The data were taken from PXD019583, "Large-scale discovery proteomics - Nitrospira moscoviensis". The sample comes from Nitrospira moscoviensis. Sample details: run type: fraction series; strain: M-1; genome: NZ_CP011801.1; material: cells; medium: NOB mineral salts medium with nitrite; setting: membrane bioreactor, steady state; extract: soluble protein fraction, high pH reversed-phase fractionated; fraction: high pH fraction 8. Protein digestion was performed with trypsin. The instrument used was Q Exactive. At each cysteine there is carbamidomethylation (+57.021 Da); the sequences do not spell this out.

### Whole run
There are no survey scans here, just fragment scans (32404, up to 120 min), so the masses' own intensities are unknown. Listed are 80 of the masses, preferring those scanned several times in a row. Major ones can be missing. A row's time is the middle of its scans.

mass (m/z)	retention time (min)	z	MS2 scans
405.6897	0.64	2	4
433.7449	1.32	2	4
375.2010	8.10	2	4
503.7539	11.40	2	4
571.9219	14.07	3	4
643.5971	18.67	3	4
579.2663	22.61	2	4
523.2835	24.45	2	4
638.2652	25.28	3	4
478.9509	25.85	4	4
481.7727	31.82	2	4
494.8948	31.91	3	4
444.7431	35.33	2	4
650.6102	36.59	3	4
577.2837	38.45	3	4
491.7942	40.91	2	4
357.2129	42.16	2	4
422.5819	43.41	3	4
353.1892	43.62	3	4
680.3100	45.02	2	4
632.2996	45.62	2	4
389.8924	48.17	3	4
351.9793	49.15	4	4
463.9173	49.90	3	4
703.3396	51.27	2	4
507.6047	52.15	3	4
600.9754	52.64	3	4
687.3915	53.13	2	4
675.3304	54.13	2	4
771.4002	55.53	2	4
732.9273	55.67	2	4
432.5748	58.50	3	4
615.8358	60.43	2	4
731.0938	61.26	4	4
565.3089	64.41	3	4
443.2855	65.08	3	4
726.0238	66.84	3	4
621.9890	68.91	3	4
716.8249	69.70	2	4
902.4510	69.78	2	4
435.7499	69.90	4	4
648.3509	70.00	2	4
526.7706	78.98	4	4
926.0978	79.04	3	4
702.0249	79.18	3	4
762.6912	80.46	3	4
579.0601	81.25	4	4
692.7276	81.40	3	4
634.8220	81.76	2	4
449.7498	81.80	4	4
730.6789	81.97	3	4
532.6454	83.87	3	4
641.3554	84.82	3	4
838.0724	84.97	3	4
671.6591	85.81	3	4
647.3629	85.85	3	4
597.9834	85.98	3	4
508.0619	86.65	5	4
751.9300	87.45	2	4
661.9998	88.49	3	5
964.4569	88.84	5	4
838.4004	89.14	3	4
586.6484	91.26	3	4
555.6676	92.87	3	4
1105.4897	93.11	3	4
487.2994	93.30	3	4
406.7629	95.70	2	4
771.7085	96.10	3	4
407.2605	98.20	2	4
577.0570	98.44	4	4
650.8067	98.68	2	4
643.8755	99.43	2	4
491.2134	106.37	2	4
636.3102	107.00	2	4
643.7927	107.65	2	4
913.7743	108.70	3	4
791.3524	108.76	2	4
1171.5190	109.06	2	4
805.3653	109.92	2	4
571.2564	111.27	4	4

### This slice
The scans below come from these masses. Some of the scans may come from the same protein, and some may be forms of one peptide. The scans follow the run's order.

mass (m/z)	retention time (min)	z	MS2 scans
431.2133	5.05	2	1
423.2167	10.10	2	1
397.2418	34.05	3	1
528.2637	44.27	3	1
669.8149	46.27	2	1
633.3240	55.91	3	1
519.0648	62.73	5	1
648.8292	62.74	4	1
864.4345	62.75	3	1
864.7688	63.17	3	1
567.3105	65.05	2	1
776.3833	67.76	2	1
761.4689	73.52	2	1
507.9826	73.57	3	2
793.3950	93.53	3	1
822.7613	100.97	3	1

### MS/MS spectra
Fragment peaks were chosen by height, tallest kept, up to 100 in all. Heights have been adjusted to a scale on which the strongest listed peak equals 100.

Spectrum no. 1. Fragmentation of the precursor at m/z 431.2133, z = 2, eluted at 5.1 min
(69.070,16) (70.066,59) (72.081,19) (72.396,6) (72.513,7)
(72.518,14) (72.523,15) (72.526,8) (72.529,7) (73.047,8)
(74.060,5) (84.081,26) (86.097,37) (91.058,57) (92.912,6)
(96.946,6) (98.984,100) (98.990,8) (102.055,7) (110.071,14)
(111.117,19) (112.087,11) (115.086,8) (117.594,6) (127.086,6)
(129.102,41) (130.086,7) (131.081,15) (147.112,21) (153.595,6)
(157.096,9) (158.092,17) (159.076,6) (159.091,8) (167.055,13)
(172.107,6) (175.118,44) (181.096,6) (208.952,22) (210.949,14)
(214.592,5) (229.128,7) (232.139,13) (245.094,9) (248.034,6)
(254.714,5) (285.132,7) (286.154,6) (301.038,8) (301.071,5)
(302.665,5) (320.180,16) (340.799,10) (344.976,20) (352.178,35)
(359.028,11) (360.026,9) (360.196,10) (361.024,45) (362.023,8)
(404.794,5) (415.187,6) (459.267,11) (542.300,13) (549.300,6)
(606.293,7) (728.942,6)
Proposed sequence: SAPM(+15.99)VANR
Confidence: 0.98
Also possible: n/a
Protein: UPF0114 protein NITMOv2_0509 (NITMOv2_0509, A0A0K2G7P5)
Fragment matches: P immonium 70.066, V immonium 72.081, R-NH3 immonium 112.087, a2 131.081, y1-NH3 158.092, b2 159.076, y1 175.118, y6-CH4SO 2+ 320.180, y6 2+ 352.178, y3 360.196, y4 459.267, y5-CH4SO 542.300, y5 606.293

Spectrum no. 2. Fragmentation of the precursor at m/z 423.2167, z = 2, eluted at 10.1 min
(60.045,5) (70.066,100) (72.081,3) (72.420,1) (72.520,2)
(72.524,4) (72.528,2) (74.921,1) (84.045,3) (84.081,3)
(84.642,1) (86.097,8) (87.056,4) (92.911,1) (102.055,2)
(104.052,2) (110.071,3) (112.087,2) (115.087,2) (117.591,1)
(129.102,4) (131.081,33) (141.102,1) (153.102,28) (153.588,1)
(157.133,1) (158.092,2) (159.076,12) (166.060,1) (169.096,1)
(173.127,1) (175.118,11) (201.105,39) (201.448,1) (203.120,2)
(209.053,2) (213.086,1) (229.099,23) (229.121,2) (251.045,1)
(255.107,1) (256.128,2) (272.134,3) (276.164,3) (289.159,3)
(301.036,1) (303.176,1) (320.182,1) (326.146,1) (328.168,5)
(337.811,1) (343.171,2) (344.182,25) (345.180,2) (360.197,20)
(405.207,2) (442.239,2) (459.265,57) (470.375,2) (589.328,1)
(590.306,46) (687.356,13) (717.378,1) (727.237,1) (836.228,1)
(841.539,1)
Against scan 1, this peptide measures about 15.99 Da lighter. The peaks in common include scan 1's b2, y1, y3 and y4. Shifted by that mass, divided by the ion's charge: that scan's y5 to 590.306, y6 2+ to 344.182.
Proposed sequence: SAPMVANR
Confidence: 0.99
Also possible: n/a
Protein: UPF0114 protein NITMOv2_0509 (NITMOv2_0509, A0A0K2G7P5)
Fragment matches: a1 60.045, P immonium 70.066, V immonium 72.081, N immonium 87.056, M immonium 104.052, R-NH3 immonium 112.087, a2 131.081, internal AP-CO 141.102, y1-NH3 158.092, b2 159.076, internal AP 169.096, y1 175.118, internal PM-CO 201.105, internal PM 229.099, b3 256.128, y2-NH3 272.134, y2 289.159, internal PMV 328.168, y3-NH3 343.171, y6 2+ 344.182, y3 360.197, y4-NH3 442.239, y4 459.265, y5 590.306, y6 687.356

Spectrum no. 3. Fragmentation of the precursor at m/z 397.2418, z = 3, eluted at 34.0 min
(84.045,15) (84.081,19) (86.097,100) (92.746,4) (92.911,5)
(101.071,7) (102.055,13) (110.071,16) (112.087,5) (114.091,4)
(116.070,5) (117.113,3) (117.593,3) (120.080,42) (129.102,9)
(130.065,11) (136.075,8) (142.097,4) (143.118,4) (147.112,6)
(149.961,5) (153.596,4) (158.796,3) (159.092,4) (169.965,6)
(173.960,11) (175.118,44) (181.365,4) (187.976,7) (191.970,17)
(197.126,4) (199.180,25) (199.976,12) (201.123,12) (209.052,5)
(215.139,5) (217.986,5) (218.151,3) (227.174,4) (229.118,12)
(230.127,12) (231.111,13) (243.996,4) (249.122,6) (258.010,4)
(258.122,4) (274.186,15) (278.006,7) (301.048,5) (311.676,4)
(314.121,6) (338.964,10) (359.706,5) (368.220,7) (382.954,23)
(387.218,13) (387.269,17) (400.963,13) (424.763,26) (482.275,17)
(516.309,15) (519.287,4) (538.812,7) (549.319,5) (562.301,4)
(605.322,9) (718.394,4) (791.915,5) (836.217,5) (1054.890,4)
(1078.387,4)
Proposed sequence: LIDLLGPHRR
Confidence: 0.99
Also possible: n/a
Protein: Carbamoyltransferase (NITMOv2_3683, A0A0K2GGI8)
Fragment matches: L/I immonium 86.097, H immonium 110.071, R-NH3 immonium 112.087, y1 175.118, a2 199.180, b2 227.174, y5 2+ 311.676, y6-NH3 2+ 359.706, y6 2+ 368.220, y7 2+ 424.763, y8 2+ 482.275, y9 2+ 538.812, y5-NH3 605.322, y6-NH3 718.394

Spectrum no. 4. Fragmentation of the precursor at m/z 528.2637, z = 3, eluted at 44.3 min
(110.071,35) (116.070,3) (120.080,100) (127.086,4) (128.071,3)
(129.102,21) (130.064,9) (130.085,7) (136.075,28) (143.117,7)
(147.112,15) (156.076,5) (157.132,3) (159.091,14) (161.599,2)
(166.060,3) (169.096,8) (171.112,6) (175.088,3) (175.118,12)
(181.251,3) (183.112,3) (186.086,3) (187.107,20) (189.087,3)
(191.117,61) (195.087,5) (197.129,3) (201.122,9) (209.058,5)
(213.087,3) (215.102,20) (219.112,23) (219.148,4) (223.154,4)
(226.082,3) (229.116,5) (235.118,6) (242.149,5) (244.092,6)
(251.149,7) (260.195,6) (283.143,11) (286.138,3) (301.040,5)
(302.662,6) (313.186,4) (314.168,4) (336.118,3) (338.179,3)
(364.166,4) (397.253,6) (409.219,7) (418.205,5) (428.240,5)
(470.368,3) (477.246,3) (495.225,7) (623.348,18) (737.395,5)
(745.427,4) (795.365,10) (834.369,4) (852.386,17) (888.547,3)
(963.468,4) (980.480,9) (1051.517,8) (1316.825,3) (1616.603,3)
Proposed sequence: AFVDVANENPEHIK
Confidence: 0.99
Also possible: n/a
Protein: UPF0114 protein NITMOv2_0509 (NITMOv2_0509, A0A0K2G7P5)
Fragment matches: H immonium 110.071, F immonium 120.080, y1-H2O 129.102, y1-NH3 130.085, internal VA-CO 143.117, y1 147.112, internal VA 171.112, internal AN 186.086, internal VD-CO 187.107, a2 191.117, internal VD 215.102, b2 219.112, internal HI-CO 223.154, internal NE-H2O 226.082, internal NE 244.092, internal HI 251.149, y2 260.195, internal DVA 286.138, internal VDV 314.168, y3 397.253, internal PEHI 477.246, y5 623.348, y6 737.395, y8-NH3 963.468, y8 980.480, y9 1051.517

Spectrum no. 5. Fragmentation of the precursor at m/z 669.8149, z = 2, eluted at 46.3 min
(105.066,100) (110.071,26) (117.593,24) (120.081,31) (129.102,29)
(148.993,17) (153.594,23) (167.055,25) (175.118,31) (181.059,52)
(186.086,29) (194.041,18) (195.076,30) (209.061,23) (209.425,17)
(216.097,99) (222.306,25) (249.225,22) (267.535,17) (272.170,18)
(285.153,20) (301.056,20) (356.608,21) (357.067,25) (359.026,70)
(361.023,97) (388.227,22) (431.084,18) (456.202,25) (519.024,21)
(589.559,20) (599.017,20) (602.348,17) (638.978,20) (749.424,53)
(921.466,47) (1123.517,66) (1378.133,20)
Proposed sequence: SQSDGDFTLNVR
Confidence: 0.90
Also possible: n/a
Protein: Carbamoyltransferase (NITMOv2_3683, A0A0K2GGI8)
Fragment matches: F immonium 120.081, y1 175.118, b2 216.097, y3 388.227, y5 602.348, y6 749.424, y8 921.466, y10 1123.517

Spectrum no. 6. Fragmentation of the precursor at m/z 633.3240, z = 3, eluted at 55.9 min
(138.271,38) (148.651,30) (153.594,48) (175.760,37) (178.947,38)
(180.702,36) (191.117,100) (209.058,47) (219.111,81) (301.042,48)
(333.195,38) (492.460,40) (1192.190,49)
Proposed sequence: AFVDVANENPEHIKWK selected as M+1
Confidence: 0.50
Also possible: n/a
Protein: UPF0114 protein NITMOv2_0509 (NITMOv2_0509, A0A0K2G7P5), if the peptide is right
Fragment matches: a2 191.117, b2 219.111, y2 333.195

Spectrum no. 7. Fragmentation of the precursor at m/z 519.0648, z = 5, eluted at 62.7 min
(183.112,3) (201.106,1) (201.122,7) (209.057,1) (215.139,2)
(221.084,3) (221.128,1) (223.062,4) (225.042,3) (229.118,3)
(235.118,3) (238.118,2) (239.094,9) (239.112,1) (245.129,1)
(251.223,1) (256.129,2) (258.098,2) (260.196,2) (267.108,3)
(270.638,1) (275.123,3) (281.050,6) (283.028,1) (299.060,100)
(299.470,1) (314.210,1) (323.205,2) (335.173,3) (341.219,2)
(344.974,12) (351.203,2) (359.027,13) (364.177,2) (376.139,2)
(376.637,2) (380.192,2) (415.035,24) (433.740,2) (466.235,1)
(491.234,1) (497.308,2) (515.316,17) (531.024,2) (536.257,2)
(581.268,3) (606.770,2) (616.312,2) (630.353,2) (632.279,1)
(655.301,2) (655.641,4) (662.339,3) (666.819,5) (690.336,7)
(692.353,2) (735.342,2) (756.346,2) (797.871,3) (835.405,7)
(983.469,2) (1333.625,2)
Proposed sequence: LDLEHHPDRPDWLTHVDPGTIK
Confidence: 0.90
Also possible: n/a
Protein: UPF0114 protein NITMOv2_0509 (NITMOv2_0509, A0A0K2G7P5)
Fragment matches: a2 201.122, b2 229.118, y2 260.196, a3 314.210, b6-H2O 2+ 364.177, y8 2+ 433.740, y5-H2O 497.308, y5 515.316, y16 3+ 616.312, y6 630.353, b12 2+ 756.346

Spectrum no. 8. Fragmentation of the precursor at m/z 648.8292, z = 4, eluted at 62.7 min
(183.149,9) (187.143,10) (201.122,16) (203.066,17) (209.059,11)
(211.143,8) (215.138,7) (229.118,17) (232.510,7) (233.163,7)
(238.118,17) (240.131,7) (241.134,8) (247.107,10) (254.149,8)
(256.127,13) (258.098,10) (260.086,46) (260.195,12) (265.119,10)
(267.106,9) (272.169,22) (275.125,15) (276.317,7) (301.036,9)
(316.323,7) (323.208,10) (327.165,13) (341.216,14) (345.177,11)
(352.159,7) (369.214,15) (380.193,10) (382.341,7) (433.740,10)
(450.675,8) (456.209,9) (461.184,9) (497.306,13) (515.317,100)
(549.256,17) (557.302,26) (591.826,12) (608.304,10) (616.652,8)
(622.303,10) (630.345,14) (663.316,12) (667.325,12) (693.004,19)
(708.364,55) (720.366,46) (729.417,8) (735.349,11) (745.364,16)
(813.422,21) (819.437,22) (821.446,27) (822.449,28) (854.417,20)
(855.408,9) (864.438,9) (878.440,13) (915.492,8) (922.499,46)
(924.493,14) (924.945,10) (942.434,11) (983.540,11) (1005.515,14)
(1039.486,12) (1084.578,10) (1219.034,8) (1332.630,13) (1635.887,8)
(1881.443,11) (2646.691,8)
Proposed sequence: LDLEHHPDRPDWLTHVDPGTIK selected as M+1
Confidence: 0.90
Also possible: n/a
Protein: UPF0114 protein NITMOv2_0509 (NITMOv2_0509, A0A0K2G7P5)
Fragment matches: a2 201.122, b2 229.118, internal PGT-H2O 238.118, internal PGT 256.127, y2 260.195, internal HVD 352.159, internal PGTI 369.214, internal LEH 380.193, y8 2+ 433.740, y5-H2O 497.306, y5 515.317, b5 608.304, y6 630.345, b11 2+ 663.316, b17 3+ 693.004, y7 729.417, b6 745.364, b14-H2O 2+ 854.417, prec 3+ 864.438

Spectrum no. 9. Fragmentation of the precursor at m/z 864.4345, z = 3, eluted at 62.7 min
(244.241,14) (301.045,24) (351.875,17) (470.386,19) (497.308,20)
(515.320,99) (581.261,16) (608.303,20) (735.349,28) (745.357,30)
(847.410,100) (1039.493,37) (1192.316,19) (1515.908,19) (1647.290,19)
Proposed sequence: LDLEHHPDRPDWLTHVDPGTIK
Confidence: 0.60
Also possible: n/a
Protein: UPF0114 protein NITMOv2_0509 (NITMOv2_0509, A0A0K2G7P5), if the peptide is right
Fragment matches: y5-H2O 497.308, y5 515.320, b5 608.303, b6 745.357

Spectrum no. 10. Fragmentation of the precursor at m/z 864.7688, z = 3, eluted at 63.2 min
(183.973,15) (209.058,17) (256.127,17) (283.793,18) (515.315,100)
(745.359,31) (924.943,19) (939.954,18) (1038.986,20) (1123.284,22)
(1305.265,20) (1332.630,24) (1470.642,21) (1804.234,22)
Proposed sequence: LDLEHHPDRPDWLTHVDPGTIK selected as M+1
Confidence: 0.60
Also possible: n/a
Protein: UPF0114 protein NITMOv2_0509 (NITMOv2_0509, A0A0K2G7P5), if the peptide is right
Fragment matches: internal PGT 256.127, y5 515.315, b6 745.359, b17 2+ 1038.986

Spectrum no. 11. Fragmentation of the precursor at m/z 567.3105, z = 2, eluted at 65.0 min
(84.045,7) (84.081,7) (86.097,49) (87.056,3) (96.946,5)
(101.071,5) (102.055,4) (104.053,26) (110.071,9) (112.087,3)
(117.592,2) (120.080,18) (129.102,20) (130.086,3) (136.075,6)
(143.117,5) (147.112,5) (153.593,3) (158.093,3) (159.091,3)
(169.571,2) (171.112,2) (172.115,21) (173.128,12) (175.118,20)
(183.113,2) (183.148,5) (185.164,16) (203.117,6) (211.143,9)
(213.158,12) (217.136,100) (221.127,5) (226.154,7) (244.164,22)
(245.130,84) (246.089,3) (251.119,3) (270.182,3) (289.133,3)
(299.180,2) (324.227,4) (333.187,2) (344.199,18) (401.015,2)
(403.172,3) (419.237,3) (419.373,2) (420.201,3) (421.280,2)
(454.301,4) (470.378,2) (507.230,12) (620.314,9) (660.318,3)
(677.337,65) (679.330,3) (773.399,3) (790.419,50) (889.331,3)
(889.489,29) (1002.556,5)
Proposed sequence: MLVLGLSNMR
Confidence: 0.99
Also possible: n/a
Protein: Carbamoyltransferase (NITMOv2_3683, A0A0K2GGI8)
Fragment matches: L/I immonium 86.097, N immonium 87.056, M immonium 104.053, R-NH3 immonium 112.087, internal LG-CO 143.117, y1-NH3 158.093, internal LG 171.112, y1 175.118, internal LV-CO 185.164, internal LV 213.158, a2 217.136, b2 245.130, internal NM 246.089, internal VLG 270.182, y2-NH3 289.133, b3 344.199, y3-NH3 403.172, y3 420.201, y4 507.230, y5 620.314, y6 677.337, y7-NH3 773.399, y7 790.419, y8 889.489

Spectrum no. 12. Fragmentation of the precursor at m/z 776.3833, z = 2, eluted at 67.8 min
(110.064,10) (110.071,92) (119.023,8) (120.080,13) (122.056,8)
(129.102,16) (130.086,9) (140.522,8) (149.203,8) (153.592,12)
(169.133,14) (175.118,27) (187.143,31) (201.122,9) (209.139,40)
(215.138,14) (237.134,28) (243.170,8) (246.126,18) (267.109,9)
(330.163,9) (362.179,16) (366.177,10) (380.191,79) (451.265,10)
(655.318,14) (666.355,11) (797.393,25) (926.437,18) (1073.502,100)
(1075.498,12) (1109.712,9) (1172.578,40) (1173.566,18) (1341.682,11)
Proposed sequence: LEHVFEMAVFSSR
Confidence: 0.99
Also possible: n/a
Protein: UPF0114 protein NITMOv2_0509 (NITMOv2_0509, A0A0K2G7P5)
Fragment matches: H immonium 110.071, F immonium 120.080, y1 175.118, internal HV-CO 209.139, a2 215.138, internal HV 237.134, internal EH 267.109, b3-H2O 362.179, internal EHV 366.177, b3 380.191, y11 2+ 655.318, y6 666.355, y7 797.393, y8 926.437, y9 1073.502, y10 1172.578

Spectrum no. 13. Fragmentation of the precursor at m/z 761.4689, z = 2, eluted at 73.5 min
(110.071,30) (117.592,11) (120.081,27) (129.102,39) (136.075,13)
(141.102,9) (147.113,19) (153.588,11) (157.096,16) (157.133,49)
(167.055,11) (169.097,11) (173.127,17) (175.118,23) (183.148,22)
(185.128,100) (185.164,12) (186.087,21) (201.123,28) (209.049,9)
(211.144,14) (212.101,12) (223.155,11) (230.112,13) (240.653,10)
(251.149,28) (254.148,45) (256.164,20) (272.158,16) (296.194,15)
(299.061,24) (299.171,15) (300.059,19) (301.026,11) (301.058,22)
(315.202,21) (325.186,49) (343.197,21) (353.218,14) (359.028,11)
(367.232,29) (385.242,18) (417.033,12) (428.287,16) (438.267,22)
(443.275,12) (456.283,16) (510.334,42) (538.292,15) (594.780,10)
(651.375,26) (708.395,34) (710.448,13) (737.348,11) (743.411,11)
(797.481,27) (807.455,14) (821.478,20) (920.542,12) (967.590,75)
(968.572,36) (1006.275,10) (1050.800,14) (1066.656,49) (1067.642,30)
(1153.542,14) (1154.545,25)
Proposed sequence: LAASLVGISSIHLLK
Confidence: 0.99
Also possible: n/a
Protein: UPF0114 protein NITMOv2_0509 (NITMOv2_0509, A0A0K2G7P5)
Fragment matches: H immonium 110.071, y1-H2O 129.102, y1 147.113, a2 157.133, b2 185.128, internal AAS-H2O 212.101, internal AAS 230.112, internal ASL-H2O 254.148, b3 256.164, internal ASL 272.158, a4 315.202, b4-H2O 325.186, b4 343.197, a5 428.287, b5-H2O 438.267, b5 456.283, y4 510.334, y6 710.448, y7 797.481, y9 967.590, y10 1066.656

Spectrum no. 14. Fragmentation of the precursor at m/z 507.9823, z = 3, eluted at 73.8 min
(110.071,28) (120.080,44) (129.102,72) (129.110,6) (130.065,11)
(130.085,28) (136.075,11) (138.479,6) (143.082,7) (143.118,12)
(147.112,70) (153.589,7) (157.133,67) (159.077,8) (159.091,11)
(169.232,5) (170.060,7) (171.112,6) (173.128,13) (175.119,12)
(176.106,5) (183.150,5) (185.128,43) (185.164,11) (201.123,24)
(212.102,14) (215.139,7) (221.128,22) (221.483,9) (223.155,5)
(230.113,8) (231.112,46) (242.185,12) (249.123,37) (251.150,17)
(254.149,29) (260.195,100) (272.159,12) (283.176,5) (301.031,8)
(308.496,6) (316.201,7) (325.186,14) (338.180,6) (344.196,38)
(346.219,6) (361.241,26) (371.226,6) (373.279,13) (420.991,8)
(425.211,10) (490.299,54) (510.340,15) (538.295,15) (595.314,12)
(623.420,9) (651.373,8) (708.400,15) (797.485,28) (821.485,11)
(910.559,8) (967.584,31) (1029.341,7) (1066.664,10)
The same neutral mass as scan 13, at another charge and at about the same time. Recurring here: that scan's b2, y1, y4, y7, y9 and y10.
Proposed sequence: LAASLVGISSIHLLK
Confidence: 0.98
Also possible: n/a
Protein: UPF0114 protein NITMOv2_0509 (NITMOv2_0509, A0A0K2G7P5)
Fragment matches: H immonium 110.071, y1-H2O 129.102, y1-NH3 130.085, y1 147.112, a2 157.133, b2 185.128, internal AAS-H2O 212.102, internal AAS 230.113, y2-H2O 242.185, internal ASL-H2O 254.149, y2 260.195, internal ASL 272.159, b4-H2O 325.186, internal SIH 338.180, internal ASLV 371.226, y3 373.279, internal SSIH 425.211, y4 510.340, y5 623.420, y7 797.485, y8 910.559, y9 967.584, y10 1066.664

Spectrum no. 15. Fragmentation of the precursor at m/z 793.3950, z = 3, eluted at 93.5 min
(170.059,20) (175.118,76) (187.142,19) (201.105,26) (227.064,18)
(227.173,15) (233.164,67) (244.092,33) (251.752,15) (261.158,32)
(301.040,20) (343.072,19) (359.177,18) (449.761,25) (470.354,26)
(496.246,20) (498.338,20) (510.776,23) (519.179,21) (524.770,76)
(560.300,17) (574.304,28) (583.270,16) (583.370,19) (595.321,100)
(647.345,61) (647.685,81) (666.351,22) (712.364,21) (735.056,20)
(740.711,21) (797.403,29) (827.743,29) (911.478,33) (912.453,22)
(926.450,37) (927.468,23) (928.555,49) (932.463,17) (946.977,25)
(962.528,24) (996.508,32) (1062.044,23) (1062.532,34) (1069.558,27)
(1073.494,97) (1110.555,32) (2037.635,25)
Relative to scan 12, this peptide measures about 826.41 Da heavier. Shared peaks include that scan's y1, y6, y7, y8 and y9.
Proposed sequence: SAPMVANRLEHVFEMAVFSSR
Confidence: 0.99
Also possible: n/a
Protein: UPF0114 protein NITMOv2_0509 (NITMOv2_0509, A0A0K2G7P5)
Fragment matches: y1 175.118, y4 496.246, y5 595.321, y6 666.351, y19 3+ 740.711, y7 797.403, y8 926.450, y16 2+ 946.977, y17 2+ 996.508, y18 2+ 1062.044, b10 1069.558, y9 1073.494, y19 2+ 1110.555

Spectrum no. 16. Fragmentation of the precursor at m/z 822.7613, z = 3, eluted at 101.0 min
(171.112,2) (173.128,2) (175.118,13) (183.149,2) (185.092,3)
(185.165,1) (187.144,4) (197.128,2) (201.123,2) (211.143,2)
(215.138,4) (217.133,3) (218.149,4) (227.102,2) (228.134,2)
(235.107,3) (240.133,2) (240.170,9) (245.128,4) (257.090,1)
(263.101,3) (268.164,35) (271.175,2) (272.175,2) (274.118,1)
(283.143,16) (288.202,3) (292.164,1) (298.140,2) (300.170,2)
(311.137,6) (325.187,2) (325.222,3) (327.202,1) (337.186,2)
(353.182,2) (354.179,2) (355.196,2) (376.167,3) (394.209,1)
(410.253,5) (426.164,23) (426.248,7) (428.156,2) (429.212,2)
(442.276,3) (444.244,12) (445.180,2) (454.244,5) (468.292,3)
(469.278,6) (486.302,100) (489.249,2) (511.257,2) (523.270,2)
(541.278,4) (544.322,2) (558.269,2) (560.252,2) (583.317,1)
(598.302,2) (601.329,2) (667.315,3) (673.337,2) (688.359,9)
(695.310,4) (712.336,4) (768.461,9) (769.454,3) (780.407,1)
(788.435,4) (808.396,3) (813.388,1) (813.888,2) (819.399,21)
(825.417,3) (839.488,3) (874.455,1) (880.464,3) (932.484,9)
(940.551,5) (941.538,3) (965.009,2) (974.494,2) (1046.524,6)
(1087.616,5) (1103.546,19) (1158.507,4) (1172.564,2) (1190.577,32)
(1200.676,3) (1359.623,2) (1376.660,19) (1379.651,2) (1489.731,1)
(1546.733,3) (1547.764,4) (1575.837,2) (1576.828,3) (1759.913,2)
Proposed sequence: YFDLPAPSPFMLFTAPVKPEAK
Confidence: 0.99
Also possible: n/a
Protein: Carbamoyltransferase (NITMOv2_3683, A0A0K2GGI8)
Fragment matches: y2-NH3 201.123, y2 218.149, a2 283.143, b2 311.137, y6-H2O 2+ 327.202, b3 426.164, y4 444.244, y7 768.461, y14 2+ 788.435, y8 839.488, y16 2+ 880.464, y9 940.551, y10 1087.616, y11 1200.676, b12 1379.651, y14 1575.837, y14 isotope 1576.828, y16 1759.913

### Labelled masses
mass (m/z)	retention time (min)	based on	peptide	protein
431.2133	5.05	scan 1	SAPM(+15.99)VANR	UPF0114 protein NITMOv2_0509 (A0A0K2G7P5)
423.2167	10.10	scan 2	SAPMVANR	UPF0114 protein NITMOv2_0509 (A0A0K2G7P5)
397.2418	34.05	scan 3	LIDLLGPHRR	Carbamoyltransferase (A0A0K2GGI8)
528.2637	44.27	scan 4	AFVDVANENPEHIK	UPF0114 protein NITMOv2_0509 (A0A0K2G7P5)
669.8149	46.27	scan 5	SQSDGDFTLNVR	Carbamoyltransferase (A0A0K2GGI8)
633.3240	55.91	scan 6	AFVDVANENPEHIKWK selected as M+1 (uncertain)	UPF0114 protein NITMOv2_0509 (A0A0K2G7P5), if the peptide is right
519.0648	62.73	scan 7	LDLEHHPDRPDWLTHVDPGTIK	UPF0114 protein NITMOv2_0509 (A0A0K2G7P5)
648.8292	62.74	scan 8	LDLEHHPDRPDWLTHVDPGTIK selected as M+1	UPF0114 protein NITMOv2_0509 (A0A0K2G7P5)
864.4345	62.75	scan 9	LDLEHHPDRPDWLTHVDPGTIK (uncertain)	UPF0114 protein NITMOv2_0509 (A0A0K2G7P5), if the peptide is right
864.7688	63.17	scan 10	LDLEHHPDRPDWLTHVDPGTIK selected as M+1 (uncertain)	UPF0114 protein NITMOv2_0509 (A0A0K2G7P5), if the peptide is right
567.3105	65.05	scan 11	MLVLGLSNMR	Carbamoyltransferase (A0A0K2GGI8)
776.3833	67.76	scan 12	LEHVFEMAVFSSR	UPF0114 protein NITMOv2_0509 (A0A0K2G7P5)
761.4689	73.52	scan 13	LAASLVGISSIHLLK	UPF0114 protein NITMOv2_0509 (A0A0K2G7P5)
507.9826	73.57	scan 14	LAASLVGISSIHLLK	UPF0114 protein NITMOv2_0509 (A0A0K2G7P5)
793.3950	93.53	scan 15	SAPMVANRLEHVFEMAVFSSR	UPF0114 protein NITMOv2_0509 (A0A0K2G7P5)
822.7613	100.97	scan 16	YFDLPAPSPFMLFTAPVKPEAK	Carbamoyltransferase (A0A0K2GGI8)

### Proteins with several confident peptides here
- Scans 1, 2, 4, 7, 8, 12, 13, 14 and 15: 6 peptides of UPF0114 protein NITMOv2_0509 (NITMOv2_0509, A0A0K2G7P5). These scans cover residues 16-36, 108-129 and 132-160 of its 189 residues. Scans 6, 9 and 10 may belong here too.
- Scans 3, 5, 11 and 16: 4 peptides of Carbamoyltransferase (NITMOv2_3683, A0A0K2GGI8). These scans cover residues 1-10, 228-239, 255-264 and 465-486 of its 575 residues.